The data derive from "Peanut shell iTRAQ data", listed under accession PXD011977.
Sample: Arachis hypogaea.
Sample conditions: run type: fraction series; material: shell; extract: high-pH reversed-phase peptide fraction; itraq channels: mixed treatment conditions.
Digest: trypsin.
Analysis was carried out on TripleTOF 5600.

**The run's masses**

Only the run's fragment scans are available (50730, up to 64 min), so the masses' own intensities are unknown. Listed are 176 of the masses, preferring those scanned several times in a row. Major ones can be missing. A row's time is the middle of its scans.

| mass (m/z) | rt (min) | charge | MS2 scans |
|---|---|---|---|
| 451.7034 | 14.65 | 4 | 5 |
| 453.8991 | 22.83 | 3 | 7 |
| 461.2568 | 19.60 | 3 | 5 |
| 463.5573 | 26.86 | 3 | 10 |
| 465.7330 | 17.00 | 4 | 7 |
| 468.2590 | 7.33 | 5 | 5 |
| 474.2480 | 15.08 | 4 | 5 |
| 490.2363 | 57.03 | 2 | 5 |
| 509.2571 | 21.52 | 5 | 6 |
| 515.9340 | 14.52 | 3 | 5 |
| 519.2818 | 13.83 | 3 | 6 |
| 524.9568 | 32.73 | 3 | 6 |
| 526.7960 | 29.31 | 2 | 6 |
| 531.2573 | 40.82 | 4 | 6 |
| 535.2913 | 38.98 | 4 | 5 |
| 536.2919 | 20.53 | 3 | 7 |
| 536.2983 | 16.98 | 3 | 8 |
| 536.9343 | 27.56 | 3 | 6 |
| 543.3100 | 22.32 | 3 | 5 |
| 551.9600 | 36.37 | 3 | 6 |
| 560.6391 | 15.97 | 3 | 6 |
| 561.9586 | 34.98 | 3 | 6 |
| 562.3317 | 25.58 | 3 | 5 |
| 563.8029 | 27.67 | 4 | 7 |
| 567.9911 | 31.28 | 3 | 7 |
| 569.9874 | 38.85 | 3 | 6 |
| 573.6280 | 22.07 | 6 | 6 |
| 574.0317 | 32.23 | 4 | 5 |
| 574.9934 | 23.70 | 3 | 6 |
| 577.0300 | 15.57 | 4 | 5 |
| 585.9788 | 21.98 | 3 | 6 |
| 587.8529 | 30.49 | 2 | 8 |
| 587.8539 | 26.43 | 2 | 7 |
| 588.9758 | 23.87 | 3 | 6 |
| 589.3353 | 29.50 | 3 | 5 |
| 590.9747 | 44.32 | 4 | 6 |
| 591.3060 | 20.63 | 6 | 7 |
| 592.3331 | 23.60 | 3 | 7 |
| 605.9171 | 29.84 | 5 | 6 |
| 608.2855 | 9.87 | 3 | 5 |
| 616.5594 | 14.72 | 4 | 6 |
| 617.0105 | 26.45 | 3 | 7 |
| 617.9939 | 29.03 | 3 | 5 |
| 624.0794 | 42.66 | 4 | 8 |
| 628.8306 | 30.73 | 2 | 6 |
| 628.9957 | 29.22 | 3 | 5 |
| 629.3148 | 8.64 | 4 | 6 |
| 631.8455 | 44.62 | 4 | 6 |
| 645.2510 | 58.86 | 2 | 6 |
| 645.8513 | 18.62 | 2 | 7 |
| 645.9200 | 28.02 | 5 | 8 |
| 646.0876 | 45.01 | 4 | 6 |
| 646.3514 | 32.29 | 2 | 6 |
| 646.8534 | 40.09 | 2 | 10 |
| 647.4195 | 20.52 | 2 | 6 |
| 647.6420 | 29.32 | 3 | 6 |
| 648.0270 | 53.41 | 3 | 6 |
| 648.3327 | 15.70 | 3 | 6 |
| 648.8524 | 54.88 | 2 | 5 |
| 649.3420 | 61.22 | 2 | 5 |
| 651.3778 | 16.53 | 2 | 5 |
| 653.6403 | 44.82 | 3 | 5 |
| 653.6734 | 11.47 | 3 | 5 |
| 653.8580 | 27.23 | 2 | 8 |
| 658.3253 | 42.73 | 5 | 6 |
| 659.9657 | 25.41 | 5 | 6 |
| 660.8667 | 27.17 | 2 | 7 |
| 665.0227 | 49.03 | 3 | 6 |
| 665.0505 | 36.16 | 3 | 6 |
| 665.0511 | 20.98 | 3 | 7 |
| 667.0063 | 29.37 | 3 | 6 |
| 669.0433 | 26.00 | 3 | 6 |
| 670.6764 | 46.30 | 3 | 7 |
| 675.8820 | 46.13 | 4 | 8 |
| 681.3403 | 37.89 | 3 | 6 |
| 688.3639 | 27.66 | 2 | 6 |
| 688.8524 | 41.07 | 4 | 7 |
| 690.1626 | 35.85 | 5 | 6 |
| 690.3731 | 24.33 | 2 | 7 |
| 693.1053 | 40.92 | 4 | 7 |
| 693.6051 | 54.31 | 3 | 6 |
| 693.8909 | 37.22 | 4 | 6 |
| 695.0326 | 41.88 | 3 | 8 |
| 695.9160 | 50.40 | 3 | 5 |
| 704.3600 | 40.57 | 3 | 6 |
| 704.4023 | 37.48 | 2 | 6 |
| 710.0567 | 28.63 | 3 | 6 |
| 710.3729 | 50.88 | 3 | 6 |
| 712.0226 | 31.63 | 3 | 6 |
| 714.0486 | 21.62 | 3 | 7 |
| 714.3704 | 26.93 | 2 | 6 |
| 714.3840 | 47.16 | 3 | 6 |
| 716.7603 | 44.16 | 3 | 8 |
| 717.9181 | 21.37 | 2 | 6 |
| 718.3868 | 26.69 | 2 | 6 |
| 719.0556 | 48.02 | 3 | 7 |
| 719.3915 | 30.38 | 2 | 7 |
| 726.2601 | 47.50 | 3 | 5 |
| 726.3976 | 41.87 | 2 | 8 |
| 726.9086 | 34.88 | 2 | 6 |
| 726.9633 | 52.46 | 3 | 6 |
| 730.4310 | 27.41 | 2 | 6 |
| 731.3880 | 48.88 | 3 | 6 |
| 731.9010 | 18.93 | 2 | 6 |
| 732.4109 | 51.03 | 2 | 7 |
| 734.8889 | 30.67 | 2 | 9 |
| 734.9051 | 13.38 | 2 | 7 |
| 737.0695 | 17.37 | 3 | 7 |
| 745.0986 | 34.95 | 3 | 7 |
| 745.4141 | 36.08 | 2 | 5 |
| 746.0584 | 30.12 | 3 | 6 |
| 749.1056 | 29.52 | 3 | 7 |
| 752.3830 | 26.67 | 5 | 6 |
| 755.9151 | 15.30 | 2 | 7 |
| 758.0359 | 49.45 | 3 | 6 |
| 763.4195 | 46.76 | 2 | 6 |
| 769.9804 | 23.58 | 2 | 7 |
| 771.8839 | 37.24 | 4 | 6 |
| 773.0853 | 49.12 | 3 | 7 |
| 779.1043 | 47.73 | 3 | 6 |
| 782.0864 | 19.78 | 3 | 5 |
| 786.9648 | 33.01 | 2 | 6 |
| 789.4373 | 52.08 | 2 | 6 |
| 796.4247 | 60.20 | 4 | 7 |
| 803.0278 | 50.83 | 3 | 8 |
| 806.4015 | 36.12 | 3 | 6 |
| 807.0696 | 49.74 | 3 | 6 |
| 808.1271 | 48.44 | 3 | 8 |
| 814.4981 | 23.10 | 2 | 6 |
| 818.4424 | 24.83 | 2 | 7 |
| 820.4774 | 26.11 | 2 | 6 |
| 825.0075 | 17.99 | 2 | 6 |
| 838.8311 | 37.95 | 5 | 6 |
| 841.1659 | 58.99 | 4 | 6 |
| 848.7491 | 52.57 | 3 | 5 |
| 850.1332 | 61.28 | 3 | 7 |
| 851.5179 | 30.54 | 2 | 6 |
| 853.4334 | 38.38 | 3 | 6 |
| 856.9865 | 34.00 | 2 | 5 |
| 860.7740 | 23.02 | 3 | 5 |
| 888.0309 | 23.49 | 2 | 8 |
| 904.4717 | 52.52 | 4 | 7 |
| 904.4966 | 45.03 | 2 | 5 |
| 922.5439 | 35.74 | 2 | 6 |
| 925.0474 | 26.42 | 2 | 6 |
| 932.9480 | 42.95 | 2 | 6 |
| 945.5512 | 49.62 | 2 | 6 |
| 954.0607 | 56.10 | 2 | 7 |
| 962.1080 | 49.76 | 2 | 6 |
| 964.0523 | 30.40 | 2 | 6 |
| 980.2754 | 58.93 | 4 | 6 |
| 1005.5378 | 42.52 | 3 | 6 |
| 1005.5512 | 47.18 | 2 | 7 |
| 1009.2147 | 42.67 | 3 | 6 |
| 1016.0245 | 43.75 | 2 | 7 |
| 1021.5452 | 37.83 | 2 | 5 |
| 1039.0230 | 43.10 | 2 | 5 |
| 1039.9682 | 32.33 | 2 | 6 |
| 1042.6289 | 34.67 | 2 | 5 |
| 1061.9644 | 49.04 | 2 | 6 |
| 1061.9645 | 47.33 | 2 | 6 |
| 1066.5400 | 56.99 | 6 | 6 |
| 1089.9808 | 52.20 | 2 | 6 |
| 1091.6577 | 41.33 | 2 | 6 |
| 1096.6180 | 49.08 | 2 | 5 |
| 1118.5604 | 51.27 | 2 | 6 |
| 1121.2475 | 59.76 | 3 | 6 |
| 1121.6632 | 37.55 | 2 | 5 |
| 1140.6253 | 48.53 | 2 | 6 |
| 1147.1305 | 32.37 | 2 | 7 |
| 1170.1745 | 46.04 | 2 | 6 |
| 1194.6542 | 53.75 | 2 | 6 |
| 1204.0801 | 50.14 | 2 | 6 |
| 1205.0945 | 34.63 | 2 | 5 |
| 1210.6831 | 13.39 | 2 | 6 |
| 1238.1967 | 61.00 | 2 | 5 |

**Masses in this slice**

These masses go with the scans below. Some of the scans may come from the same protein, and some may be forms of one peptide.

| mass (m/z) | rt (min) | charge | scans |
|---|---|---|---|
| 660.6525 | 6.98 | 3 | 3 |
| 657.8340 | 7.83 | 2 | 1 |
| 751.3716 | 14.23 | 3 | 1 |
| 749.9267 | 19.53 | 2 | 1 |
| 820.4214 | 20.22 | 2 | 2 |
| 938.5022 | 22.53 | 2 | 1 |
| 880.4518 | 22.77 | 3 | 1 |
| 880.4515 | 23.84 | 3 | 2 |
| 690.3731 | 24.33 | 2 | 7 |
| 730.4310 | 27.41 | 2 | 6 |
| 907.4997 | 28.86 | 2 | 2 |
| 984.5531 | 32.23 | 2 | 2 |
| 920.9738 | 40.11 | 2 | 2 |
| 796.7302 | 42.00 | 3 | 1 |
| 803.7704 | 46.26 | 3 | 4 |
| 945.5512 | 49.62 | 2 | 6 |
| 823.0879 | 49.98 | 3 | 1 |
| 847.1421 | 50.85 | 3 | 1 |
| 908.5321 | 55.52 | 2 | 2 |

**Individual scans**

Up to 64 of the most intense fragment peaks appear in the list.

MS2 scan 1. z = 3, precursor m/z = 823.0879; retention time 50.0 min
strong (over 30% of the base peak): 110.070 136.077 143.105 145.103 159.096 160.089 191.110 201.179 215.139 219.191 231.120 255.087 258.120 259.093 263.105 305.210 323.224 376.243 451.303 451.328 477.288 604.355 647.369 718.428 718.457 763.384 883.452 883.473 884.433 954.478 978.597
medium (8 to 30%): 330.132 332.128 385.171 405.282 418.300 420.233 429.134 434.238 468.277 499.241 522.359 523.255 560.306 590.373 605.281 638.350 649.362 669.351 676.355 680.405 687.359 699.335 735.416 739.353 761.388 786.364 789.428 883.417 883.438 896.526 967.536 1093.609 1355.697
Potential peptides:
#1 [iTRAQ8plex]-ATLQLFDFDSAAPPEQAWR (prob. 99%)
Source protein: NLGase (Ahy_A09g042903, A0A445BH10)
Matched peaks: 786.36: y6, 883.44: y7, 954.48: y8, 376.24: b1, 477.29: b2, 590.37: b3, 718.43: b4, 978.60: b6, 1093.61: b7, 1355.70: b9, 605.28: y11-H2O^2, 305.21: cleaved tag

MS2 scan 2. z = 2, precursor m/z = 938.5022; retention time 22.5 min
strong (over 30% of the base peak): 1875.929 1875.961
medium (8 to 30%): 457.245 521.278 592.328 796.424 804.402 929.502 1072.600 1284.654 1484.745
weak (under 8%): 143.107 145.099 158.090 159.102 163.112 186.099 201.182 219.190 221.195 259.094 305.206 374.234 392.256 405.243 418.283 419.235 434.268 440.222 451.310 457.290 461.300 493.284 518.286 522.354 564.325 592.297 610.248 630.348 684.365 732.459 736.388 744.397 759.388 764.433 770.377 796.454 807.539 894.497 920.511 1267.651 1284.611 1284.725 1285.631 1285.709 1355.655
Potential peptides:
#1 [iTRAQ8plex]-SEAPDYLPLEGGPAR (prob. 90%)
Source protein: RRM domain-containing protein (Ahy_B06g085227, A0A444YTX5)
Matched peaks: 457.25: y5, 796.42: y8, 1072.60: y10, 1284.65: y12, 1484.75: y14, 521.28: b2, 592.33: b3, 804.40: b5, 158.09: y1-NH3, 440.22: y5-NH3, 1267.65: y12-NH3, 493.28: a2, 564.33: a3, 929.50: p-H2O^2, 1875.96: p

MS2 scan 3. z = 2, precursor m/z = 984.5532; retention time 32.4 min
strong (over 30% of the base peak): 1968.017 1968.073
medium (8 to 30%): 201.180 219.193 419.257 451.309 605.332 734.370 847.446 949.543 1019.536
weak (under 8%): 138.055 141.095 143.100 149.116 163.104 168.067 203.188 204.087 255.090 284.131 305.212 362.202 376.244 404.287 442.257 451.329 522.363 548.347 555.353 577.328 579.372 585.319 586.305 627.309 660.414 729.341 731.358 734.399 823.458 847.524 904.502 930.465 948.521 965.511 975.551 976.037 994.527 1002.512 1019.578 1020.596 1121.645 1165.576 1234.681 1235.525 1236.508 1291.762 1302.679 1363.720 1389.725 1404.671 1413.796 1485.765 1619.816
Potential peptides:
#1 [iTRAQ8plex]-NWELTAPWSGAK[iTRAQ8plex] (prob. 99%)
Source protein: soluble epoxide hydrolase (Ahy_B06g081002, A0A444YJP7)
Matched peaks: 522.36: y2, 579.37: y3, 949.54: y6, 1020.60: y7, 1121.65: y8, 419.26: b1, 605.33: b2, 734.37: b3, 847.45: b4, 948.52: b5, 1019.54: b6, 1302.68: b8, 1389.73: b9, 1002.51: b6-NH3, 975.55: p-H2O^2, 976.04: p-NH3^2, 1968.07: p, 305.21: cleaved tag

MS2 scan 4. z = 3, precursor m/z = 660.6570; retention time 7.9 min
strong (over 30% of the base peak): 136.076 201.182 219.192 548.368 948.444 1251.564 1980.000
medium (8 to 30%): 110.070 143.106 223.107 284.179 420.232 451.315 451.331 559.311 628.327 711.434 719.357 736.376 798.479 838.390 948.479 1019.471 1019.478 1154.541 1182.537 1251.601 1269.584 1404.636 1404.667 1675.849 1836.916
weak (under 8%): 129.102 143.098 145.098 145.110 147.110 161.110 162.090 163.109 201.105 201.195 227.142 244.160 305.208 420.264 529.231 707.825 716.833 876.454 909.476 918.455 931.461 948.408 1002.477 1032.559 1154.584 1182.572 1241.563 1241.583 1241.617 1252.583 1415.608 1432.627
Potential peptides:
#1 [iTRAQ8plex]-DRC[Carbamidomethyl]PDAYSYPK[iTRAQ8plex] (prob. 99%)
Source protein: Thaumatin-like protein (Ahy_B05g078971, A0A444Z8U9)
Matched peaks: 451.32: y1, 548.37: y2, 711.43: y3, 798.48: y4, 1032.56: y6, 1404.67: y9, 420.23: b1, 736.38: b3, 948.44: b5, 1019.48: b6, 1182.54: b7, 1269.58: b8, 1432.63: b9, 716.83: b9^2, 559.31: b2-NH3, 719.36: b3-NH3, 1002.48: b6-NH3, 1251.56: b8-H2O, 1415.61: b9-NH3, 707.83: b9-H2O^2, 1241.58: a8, 1404.64: a9, 1980.00: p, 136.08: imm. Y, 305.21: cleaved tag

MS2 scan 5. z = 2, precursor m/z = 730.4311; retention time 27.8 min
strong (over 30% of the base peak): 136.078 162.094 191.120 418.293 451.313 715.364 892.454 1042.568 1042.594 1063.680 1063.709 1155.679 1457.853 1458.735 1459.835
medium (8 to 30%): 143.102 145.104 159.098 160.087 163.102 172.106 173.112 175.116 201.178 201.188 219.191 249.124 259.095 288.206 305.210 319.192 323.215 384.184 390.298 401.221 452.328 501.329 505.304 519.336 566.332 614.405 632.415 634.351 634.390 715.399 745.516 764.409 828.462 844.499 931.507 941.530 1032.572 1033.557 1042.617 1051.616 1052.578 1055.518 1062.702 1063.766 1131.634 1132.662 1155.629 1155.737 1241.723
Potential peptides:
#1 [iTRAQ8plex]-ITIIGGSIPER (prob. 99%)
Source protein: CN hydrolase domain-containing protein (Ahy_A10g047315, A0A445B273)
Matched peaks: 175.12: y1, 401.22: y3, 715.36: y7, 828.46: y8, 941.53: y9, 1042.59: y10, 418.29: b1, 519.34: b2, 632.42: b3, 745.52: b4, 384.18: y3-NH3, 501.33: b2-H2O, 614.41: b3-H2O, 390.30: a1, 305.21: cleaved tag

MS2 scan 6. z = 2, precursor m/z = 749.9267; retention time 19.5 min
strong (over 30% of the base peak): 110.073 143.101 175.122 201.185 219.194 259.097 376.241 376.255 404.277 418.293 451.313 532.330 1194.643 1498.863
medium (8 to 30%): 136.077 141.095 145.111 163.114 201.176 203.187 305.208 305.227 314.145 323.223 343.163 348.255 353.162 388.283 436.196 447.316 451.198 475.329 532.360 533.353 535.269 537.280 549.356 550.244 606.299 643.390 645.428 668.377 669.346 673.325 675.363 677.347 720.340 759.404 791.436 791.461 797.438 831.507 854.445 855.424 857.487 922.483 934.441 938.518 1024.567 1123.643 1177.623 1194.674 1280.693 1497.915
Potential peptides:
#1 [iTRAQ8plex]-AVGIWGC[Carbamidomethyl]K[iTRAQ8plex] (prob. 99%)
Source protein: 60S ribosomal protein L37a (Ahy_B09g095323, A0A444XEA3)
Matched peaks: 451.31: y1, 668.38: y3, 854.45: y4, 1024.57: y6, 1123.64: y7, 376.26: b1, 475.33: b2, 532.33: b3, 645.43: b4, 831.51: b5, 348.26: a1, 447.32: a2

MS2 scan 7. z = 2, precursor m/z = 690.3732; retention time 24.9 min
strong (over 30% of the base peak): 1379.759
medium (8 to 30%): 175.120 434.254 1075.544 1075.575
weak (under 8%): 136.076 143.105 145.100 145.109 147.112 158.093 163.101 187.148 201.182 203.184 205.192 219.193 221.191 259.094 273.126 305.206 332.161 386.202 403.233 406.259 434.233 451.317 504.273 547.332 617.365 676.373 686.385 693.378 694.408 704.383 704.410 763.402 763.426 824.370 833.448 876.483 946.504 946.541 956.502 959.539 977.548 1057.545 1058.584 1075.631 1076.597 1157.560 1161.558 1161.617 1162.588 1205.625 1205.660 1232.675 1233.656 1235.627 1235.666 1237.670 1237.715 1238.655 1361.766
Potential peptides:
#1 [iTRAQ8plex]-ELESLTLDR (prob. 99%)
Source protein: argininosuccinate synthase (Ahy_B04g071220, A0A444ZK96)
Matched peaks: 175.12: y1, 403.23: y3, 504.27: y4, 617.37: y5, 704.38: y6, 833.45: y7, 946.50: y8, 434.25: b1, 547.33: b2, 676.37: b3, 763.43: b4, 876.48: b5, 977.55: b6, 1205.66: b8, 158.09: y1-NH3, 386.20: y3-NH3, 686.39: y6-H2O, 959.54: b6-H2O, 406.26: a1

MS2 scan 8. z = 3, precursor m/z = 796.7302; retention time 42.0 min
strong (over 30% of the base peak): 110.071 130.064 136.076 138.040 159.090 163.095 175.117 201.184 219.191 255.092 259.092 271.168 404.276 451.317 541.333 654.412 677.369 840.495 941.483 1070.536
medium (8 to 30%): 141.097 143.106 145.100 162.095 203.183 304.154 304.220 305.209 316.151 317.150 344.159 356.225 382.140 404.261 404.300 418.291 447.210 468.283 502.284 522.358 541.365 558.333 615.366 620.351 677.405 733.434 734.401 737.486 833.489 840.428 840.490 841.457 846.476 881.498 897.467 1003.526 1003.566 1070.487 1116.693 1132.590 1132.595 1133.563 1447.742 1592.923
Potential peptides:
#1 [iTRAQ8plex]-VHLGEYEWETYGQVFAR (prob. 99%)
Source protein: AMP-dependent synthetase/ligase domain-containing protein (Ahy_A09g045562, A0A445BMM9)
Matched peaks: 175.12: y1, 620.35: y5, 677.37: y6, 840.43: y7, 941.48: y8, 1070.54: y9, 404.28: b1, 541.33: b2, 271.17: b2^2, 654.41: b3, 356.23: b4^2, 840.49: b5, 1003.57: b6, 502.28: b6^2, 1132.60: b7, 1447.74: b9, 110.07: imm. H, 136.08: imm. Y, 159.09: imm. W, 305.21: cleaved tag

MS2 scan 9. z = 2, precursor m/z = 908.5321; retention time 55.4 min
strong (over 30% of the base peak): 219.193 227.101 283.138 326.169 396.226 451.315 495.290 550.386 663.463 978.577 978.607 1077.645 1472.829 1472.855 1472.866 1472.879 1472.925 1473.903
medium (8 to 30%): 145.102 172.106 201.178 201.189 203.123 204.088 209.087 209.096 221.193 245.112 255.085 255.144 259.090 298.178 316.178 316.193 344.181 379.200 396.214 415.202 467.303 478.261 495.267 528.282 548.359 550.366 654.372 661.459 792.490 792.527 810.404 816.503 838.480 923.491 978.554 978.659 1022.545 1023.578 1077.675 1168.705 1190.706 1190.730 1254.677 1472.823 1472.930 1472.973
Potential peptides:
#1 [Acetyl]-TTVPGQLVWEIVK[iTRAQ8plex] (prob. 99%)
Source protein: Ribosomal eL28/Mak16 domain-containing protein (Ahy_A07g036178, A0A445CFG7)
Matched peaks: 451.32: y1, 550.39: y2, 663.46: y3, 792.53: y4, 978.61: y5, 1077.68: y6, 1190.73: y7, 1472.88: y10, 245.11: b2, 344.18: b3, 838.48: b8, 227.10: b2-H2O, 326.17: b3-H2O, 283.14: PGQ internal, 298.18: TVP internal, 396.23: PGQL internal, 495.29: PGQLV internal, 528.28: LVWE internal

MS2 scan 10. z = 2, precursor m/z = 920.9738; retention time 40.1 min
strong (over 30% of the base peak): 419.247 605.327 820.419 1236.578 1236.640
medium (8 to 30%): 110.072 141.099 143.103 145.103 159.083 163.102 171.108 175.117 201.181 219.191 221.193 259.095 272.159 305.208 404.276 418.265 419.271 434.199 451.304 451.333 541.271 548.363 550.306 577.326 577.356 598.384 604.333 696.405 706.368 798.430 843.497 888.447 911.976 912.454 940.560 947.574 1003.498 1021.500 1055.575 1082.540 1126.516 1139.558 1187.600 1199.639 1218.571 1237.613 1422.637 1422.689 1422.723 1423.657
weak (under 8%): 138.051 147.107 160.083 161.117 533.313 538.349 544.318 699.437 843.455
Potential peptides:
#1 [iTRAQ8plex]-NWPGFDNALAFER (prob. 99%)
Source protein: XS domain-containing protein (Ahy_A03g011363, A0A445DQL1)
Matched peaks: 175.12: y1, 820.42: y7, 1082.54: y9, 1139.56: y10, 1236.58: y11, 1422.69: y12, 419.25: b1, 605.33: b2, 1021.50: b6, 434.20: y3-NH3, 1218.57: y11-H2O, 888.45: b5-H2O, 1003.50: b6-H2O, 577.33: a2, 911.98: p-H2O^2, 912.45: p-NH3^2, 305.21: cleaved tag

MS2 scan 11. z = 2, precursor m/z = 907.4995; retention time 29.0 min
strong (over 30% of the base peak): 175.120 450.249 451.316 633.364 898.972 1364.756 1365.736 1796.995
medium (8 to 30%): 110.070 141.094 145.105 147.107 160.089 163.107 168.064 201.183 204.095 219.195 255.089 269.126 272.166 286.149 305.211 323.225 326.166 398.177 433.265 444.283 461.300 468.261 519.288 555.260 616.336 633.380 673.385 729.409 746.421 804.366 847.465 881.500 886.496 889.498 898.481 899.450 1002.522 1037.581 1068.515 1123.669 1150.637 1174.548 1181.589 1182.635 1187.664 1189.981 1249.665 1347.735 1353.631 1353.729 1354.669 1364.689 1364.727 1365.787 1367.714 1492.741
Potential peptides:
#1 [iTRAQ8plex]-RGDLYQLVDFQR (prob. 90%)
Source protein: CN hydrolase domain-containing protein (Ahy_A10g047315, A0A445B273)
Matched peaks: 175.12: y1, 450.25: y3, 633.36: b3, 1037.58: b6, 519.29: b6^2, 1150.64: b7, 1364.76: b9, 286.15: y2-NH3, 616.34: b3-NH3, 729.41: b4-NH3, 1347.74: b9-NH3, 898.48: p-H2O^2, 898.97: p-NH3^2

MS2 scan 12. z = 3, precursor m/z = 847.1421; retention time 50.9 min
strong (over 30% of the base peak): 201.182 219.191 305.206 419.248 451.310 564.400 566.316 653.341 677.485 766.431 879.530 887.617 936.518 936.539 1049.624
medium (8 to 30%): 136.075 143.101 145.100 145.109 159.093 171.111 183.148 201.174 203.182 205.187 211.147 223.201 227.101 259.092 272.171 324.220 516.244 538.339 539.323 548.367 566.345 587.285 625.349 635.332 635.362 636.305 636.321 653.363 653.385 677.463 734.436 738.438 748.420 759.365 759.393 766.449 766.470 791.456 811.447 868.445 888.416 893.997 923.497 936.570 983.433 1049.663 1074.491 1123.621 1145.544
Potential peptides:
#1 [iTRAQ8plex]-NFSLLGIGDGGDDSPLLLK[iTRAQ8plex] (prob. 99%)
Source protein: DUF1682 family protein (Ahy_A04g021394, A0A445DKP8)
Matched peaks: 451.31: y1, 564.40: y2, 677.49: y3, 887.62: y5, 419.25: b1, 566.32: b2, 653.36: b3, 766.43: b4, 879.53: b5, 936.54: b6, 1049.62: b7, 635.33: b3-H2O, 636.32: b3-NH3, 748.42: b4-H2O, 538.34: a2, 625.35: a3, 738.44: a4

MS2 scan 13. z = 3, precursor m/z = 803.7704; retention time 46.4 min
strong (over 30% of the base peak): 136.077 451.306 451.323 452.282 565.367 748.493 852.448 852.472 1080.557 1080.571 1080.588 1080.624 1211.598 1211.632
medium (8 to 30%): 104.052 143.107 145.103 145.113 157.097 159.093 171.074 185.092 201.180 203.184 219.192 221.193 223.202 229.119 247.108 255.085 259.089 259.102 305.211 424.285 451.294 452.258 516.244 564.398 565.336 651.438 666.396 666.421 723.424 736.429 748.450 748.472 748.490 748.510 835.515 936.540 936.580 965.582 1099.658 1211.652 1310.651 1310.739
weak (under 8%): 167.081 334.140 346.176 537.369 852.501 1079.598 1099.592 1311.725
Potential peptides:
#1 [iTRAQ8plex]-FITGELDMVYTSPSIK[iTRAQ8plex] (prob. 99%)
Source protein: soluble epoxide hydrolase (Ahy_B06g081002, A0A444YJP7)
Matched peaks: 451.32: y1, 564.40: y2, 651.44: y3, 748.49: y4, 835.52: y5, 936.58: y6, 452.28: b1, 565.37: b2, 666.42: b3, 723.42: b4, 852.47: b5, 1080.59: b7, 1211.63: b8, 1311.73: y9-H2O, 424.29: a1, 537.37: a2, 157.10: SP-CO internal, 167.08: SP-H2O internal, 185.09: SP internal, 229.12: LD internal, 104.05: imm. M, 136.08: imm. Y

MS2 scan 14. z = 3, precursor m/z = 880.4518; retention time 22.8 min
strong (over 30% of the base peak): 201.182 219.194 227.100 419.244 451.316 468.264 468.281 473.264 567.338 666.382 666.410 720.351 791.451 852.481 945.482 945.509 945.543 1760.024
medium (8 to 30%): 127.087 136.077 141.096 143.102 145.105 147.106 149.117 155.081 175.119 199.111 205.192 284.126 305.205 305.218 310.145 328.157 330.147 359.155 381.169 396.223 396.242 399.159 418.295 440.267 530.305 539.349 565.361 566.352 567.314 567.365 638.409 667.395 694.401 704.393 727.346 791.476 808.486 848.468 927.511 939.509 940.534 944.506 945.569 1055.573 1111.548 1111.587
Potential peptides:
#1 [iTRAQ8plex]-YVVWSNGPETEQPGPENK[iTRAQ8plex] (prob. 99%)
Source protein: Allene oxide synthase (Ahy_A10g046823, A0A445B0S3)
Matched peaks: 451.32: y1, 565.36: y2, 694.40: y3, 791.45: y4, 396.22: y4^2, 848.47: y5, 945.54: y6, 473.26: y6^2, 468.28: b1, 567.34: b2, 666.41: b3, 852.48: b4, 939.51: b5, 927.51: y6-H2O, 1055.57: y7-H2O, 539.35: a2, 638.41: a3, 359.16: TEQ internal, 136.08: imm. Y

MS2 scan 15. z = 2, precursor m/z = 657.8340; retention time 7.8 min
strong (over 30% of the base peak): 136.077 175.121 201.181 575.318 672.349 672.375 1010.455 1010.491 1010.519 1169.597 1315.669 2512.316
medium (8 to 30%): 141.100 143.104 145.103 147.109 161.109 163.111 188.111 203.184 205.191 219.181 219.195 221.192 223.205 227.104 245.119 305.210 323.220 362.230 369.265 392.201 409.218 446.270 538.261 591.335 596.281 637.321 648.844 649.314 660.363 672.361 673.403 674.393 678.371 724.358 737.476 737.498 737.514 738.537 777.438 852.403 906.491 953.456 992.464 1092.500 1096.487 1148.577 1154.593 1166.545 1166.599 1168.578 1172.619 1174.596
Potential peptides:
#1 [iTRAQ8plex]-GTQSVEFSR (prob. 99%)
Source protein: Ribosomal eL28/Mak16 domain-containing protein (Ahy_A07g036178, A0A445CFG7)
Matched peaks: 175.12: y1, 409.22: y3, 538.26: y4, 637.32: y5, 724.36: y6, 953.46: y8, 362.23: b1, 591.34: b3, 678.37: b4, 777.44: b5, 906.49: b6, 660.36: b4-H2O, 648.84: p-H2O^2, 305.21: cleaved tag

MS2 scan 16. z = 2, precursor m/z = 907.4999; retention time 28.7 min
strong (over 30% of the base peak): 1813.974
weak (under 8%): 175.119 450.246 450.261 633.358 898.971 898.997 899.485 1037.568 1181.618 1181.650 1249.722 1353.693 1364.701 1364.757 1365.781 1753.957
The same precursor as scan 11 and at about the same time. Recurring here: scan 11's b3, b6, b9, y1 and y3.
Potential peptides:
#1 [iTRAQ8plex]-RGDLYQLVDFQR (prob. 99%)
Source protein: CN hydrolase domain-containing protein (Ahy_A10g047315, A0A445B273)
Matched peaks: 175.12: y1, 450.25: y3, 1181.62: y9, 1353.69: y11, 633.36: b3, 1037.57: b6, 1249.72: b8, 1364.76: b9, 898.97: p-NH3^2

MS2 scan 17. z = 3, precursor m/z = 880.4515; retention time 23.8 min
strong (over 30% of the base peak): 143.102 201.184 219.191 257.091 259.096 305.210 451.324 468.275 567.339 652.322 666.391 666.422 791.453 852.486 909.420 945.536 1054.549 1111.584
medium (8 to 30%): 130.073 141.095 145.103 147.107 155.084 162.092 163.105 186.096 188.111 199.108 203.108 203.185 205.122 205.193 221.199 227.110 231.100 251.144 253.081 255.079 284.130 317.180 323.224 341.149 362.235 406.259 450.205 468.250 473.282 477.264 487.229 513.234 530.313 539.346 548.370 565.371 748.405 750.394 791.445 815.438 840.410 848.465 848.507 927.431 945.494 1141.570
The same precursor as scan 14. Recurring here: that scan's b2, b3, b4, y1, y2, y4, y5 and y6.
Potential peptides:
#1 [iTRAQ8plex]-YVVWSNGPETEQPGPENK[iTRAQ8plex] (prob. 99%)
Source protein: Allene oxide synthase (Ahy_A10g046823, A0A445B0S3)
Matched peaks: 451.32: y1, 565.37: y2, 791.45: y4, 848.47: y5, 945.54: y6, 468.28: b1, 567.34: b2, 666.42: b3, 852.49: b4, 539.35: a2, 487.23: VWSN internal, 305.21: cleaved tag

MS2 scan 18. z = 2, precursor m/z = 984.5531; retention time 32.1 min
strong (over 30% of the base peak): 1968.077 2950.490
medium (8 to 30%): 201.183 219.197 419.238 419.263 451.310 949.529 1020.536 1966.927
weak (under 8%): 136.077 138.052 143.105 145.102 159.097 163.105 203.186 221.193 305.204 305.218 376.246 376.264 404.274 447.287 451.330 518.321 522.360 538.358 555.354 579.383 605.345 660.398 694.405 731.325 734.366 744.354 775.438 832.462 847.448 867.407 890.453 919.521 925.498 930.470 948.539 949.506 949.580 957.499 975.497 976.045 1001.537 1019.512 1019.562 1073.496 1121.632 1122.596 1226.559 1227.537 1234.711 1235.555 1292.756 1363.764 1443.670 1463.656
The same precursor as scan 3 and at about the same time. The peaks in common include scan 3's b1, b2, b3, b4, y2, y3, y6 and y8.
Potential peptides:
#1 [iTRAQ8plex]-NWELTAPWSGAK[iTRAQ8plex] (prob. 99%)
Source protein: soluble epoxide hydrolase (Ahy_B06g081002, A0A444YJP7)
Matched peaks: 451.31: y1, 522.36: y2, 579.38: y3, 949.53: y6, 1121.63: y8, 1234.71: y9, 1363.76: y10, 775.44: y11^2, 419.26: b1, 605.35: b2, 734.37: b3, 847.45: b4, 1019.56: b6, 1001.54: b6-H2O, 976.05: p-NH3^2

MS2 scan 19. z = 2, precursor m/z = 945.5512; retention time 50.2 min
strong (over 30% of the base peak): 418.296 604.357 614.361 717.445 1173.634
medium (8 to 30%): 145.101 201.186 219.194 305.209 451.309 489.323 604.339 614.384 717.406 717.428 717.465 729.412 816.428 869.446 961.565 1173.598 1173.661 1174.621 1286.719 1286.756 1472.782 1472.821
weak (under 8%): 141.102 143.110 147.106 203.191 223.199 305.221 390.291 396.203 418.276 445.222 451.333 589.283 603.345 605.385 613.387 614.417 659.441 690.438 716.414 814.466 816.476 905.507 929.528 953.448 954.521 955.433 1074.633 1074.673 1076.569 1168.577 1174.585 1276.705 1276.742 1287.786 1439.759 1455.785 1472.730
Potential peptides:
#1 [iTRAQ8plex]-IADIPFLSDYK[iTRAQ8plex] (prob. 99%)
Source protein: Calnexin homolog (Ahy_A03g012339, A0A445DT61)
Matched peaks: 614.38: y2, 729.41: y3, 816.43: y4, 929.53: y5, 1173.63: y7, 1286.72: y8, 1472.78: y10, 418.30: b1, 604.36: b3, 717.45: b4, 961.57: b6, 1074.63: b7, 1276.71: b9, 1439.76: b10, 1455.79: y10-NH3, 305.21: cleaved tag

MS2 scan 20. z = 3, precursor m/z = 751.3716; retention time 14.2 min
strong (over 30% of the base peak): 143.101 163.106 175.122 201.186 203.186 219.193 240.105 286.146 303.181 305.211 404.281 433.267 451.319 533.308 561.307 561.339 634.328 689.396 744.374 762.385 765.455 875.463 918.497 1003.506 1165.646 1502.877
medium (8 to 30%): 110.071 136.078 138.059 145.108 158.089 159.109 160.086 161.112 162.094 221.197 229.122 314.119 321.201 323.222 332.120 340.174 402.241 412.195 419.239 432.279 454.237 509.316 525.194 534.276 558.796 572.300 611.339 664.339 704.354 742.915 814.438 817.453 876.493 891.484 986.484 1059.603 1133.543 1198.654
Potential peptides:
#1 [iTRAQ8plex]-QQQQTTDDQLQTMVQR (prob. 99%)
Source protein: HSF-type DNA-binding domain-containing protein (Ahy_Scaffold1g107415, A0A444WVL7)
Matched peaks: 175.12: y1, 303.18: y2, 402.24: y3, 634.33: y5, 762.39: y6, 875.46: y7, 433.27: b1, 561.34: b2, 689.40: b3, 817.45: b4, 918.50: b5, 286.15: y2-NH3, 744.37: y6-H2O, 305.21: cleaved tag

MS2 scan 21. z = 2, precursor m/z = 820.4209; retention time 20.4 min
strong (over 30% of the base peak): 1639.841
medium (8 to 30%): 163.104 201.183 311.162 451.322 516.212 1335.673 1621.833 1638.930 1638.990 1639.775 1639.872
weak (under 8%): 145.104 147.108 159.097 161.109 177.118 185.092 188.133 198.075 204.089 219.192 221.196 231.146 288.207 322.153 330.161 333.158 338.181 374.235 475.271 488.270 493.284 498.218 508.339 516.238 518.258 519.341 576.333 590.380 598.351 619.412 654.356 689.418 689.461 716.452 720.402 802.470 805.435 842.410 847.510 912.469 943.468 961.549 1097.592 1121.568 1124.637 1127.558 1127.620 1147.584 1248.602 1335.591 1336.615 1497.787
Potential peptides:
#1 [iTRAQ8plex]-STGFTGGLNYYR (prob. 90%)
Source protein: a variant or close relative of soluble epoxide hydrolase (Ahy_B06g081002, A0A444YJP7)
Matched peaks: 338.18: y2, 842.41: y7, 943.47: y8, 1248.60: y11, 493.28: b2, 912.47: b7, 1121.57: b9-H2O, 1639.84: p

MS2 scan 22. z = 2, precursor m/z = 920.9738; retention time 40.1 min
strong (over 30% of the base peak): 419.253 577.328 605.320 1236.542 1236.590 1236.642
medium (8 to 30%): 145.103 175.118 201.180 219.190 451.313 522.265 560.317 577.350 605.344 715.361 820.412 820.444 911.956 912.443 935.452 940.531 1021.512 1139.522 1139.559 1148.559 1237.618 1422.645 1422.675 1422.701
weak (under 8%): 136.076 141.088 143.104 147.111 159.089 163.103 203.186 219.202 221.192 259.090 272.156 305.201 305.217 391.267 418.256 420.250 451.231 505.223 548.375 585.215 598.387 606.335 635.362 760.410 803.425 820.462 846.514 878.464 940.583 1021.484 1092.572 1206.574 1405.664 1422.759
The same precursor as scan 10 and at about the same time. The peaks in common include scan 10's b1, b6, y1, y10, y11 and y12.
Potential peptides:
#1 [iTRAQ8plex]-NWPGFDNALAFER (prob. 99%)
Source protein: XS domain-containing protein (Ahy_A03g011363, A0A445DQL1)
Matched peaks: 175.12: y1, 451.23: y3, 522.27: y4, 635.36: y5, 820.44: y7, 935.45: y8, 1139.56: y10, 1236.59: y11, 1422.68: y12, 419.25: b1, 605.34: b2, 1021.51: b6, 1206.57: b8, 1405.66: y12-NH3, 391.27: a1, 577.35: a2, 911.96: p-H2O^2, 912.44: p-NH3^2

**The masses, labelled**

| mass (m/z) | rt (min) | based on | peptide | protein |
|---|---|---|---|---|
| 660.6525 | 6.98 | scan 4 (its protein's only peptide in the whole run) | [iTRAQ8plex]-DRC[Carbamidomethyl]PDAYSYPK[iTRAQ8plex] | Thaumatin-like protein (A0A444Z8U9) (rests on one peptide) |
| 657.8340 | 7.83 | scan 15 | [iTRAQ8plex]-GTQSVEFSR | Ribosomal eL28/Mak16 domain-containing protein (A0A445CFG7) |
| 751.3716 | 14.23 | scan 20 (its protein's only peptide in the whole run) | [iTRAQ8plex]-QQQQTTDDQLQTMVQR | HSF-type DNA-binding domain-containing protein (A0A444WVL7) (rests on one peptide) |
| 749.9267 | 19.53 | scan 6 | [iTRAQ8plex]-AVGIWGC[Carbamidomethyl]K[iTRAQ8plex] | 60S ribosomal protein L37a (A0A444XEA3) |
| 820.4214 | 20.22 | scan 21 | [iTRAQ8plex]-STGFTGGLNYYR | a variant or close relative of soluble epoxide hydrolase (A0A444YJP7) |
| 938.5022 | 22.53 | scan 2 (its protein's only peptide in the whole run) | [iTRAQ8plex]-SEAPDYLPLEGGPAR | RRM domain-containing protein (A0A444YTX5) (rests on one peptide) |
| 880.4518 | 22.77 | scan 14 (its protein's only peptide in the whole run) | [iTRAQ8plex]-YVVWSNGPETEQPGPENK[iTRAQ8plex] | Allene oxide synthase (A0A445B0S3) (rests on one peptide) |
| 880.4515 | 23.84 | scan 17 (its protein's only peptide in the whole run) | [iTRAQ8plex]-YVVWSNGPETEQPGPENK[iTRAQ8plex] | Allene oxide synthase (A0A445B0S3) (rests on one peptide) |
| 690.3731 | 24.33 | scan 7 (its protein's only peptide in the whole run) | [iTRAQ8plex]-ELESLTLDR | argininosuccinate synthase (A0A444ZK96) (rests on one peptide) |
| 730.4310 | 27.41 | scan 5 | [iTRAQ8plex]-ITIIGGSIPER | CN hydrolase domain-containing protein (A0A445B273) |
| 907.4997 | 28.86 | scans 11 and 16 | [iTRAQ8plex]-RGDLYQLVDFQR | CN hydrolase domain-containing protein (A0A445B273) |
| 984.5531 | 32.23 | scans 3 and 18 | [iTRAQ8plex]-NWELTAPWSGAK[iTRAQ8plex] | soluble epoxide hydrolase (A0A444YJP7) |
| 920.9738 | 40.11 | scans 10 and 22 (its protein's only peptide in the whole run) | [iTRAQ8plex]-NWPGFDNALAFER | XS domain-containing protein (A0A445DQL1) (rests on one peptide) |
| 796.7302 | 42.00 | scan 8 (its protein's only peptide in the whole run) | [iTRAQ8plex]-VHLGEYEWETYGQVFAR | AMP-dependent synthetase/ligase domain-containing protein (A0A445BMM9) (rests on one peptide) |
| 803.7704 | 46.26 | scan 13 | [iTRAQ8plex]-FITGELDMVYTSPSIK[iTRAQ8plex] | soluble epoxide hydrolase (A0A444YJP7) |
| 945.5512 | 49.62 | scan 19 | [iTRAQ8plex]-IADIPFLSDYK[iTRAQ8plex] | Calnexin homolog (A0A445DT61) |
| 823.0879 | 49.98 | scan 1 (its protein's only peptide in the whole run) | [iTRAQ8plex]-ATLQLFDFDSAAPPEQAWR | NLGase (A0A445BH10) (rests on one peptide) |
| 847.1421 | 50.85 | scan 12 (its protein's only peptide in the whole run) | [iTRAQ8plex]-NFSLLGIGDGGDDSPLLLK[iTRAQ8plex] | DUF1682 family protein (A0A445DKP8) (rests on one peptide) |
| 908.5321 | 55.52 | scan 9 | [Acetyl]-TTVPGQLVWEIVK[iTRAQ8plex] | Ribosomal eL28/Mak16 domain-containing protein (A0A445CFG7) |

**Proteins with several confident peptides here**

- Scans 3, 13, 18 and 21: 3 peptides of soluble epoxide hydrolase (Ahy_B06g081002, A0A444YJP7) or of its close relatives.
- Scans 5, 11 and 16: 2 peptides of CN hydrolase domain-containing protein (Ahy_A10g047315, A0A445B273). These scans cover residues 182-192 and 369-380 of its 384 residues.
- Scans 9 and 15: 2 peptides of Ribosomal eL28/Mak16 domain-containing protein (Ahy_A07g036178, A0A445CFG7). These scans cover residues 25-37 and 50-58 of its 173 residues.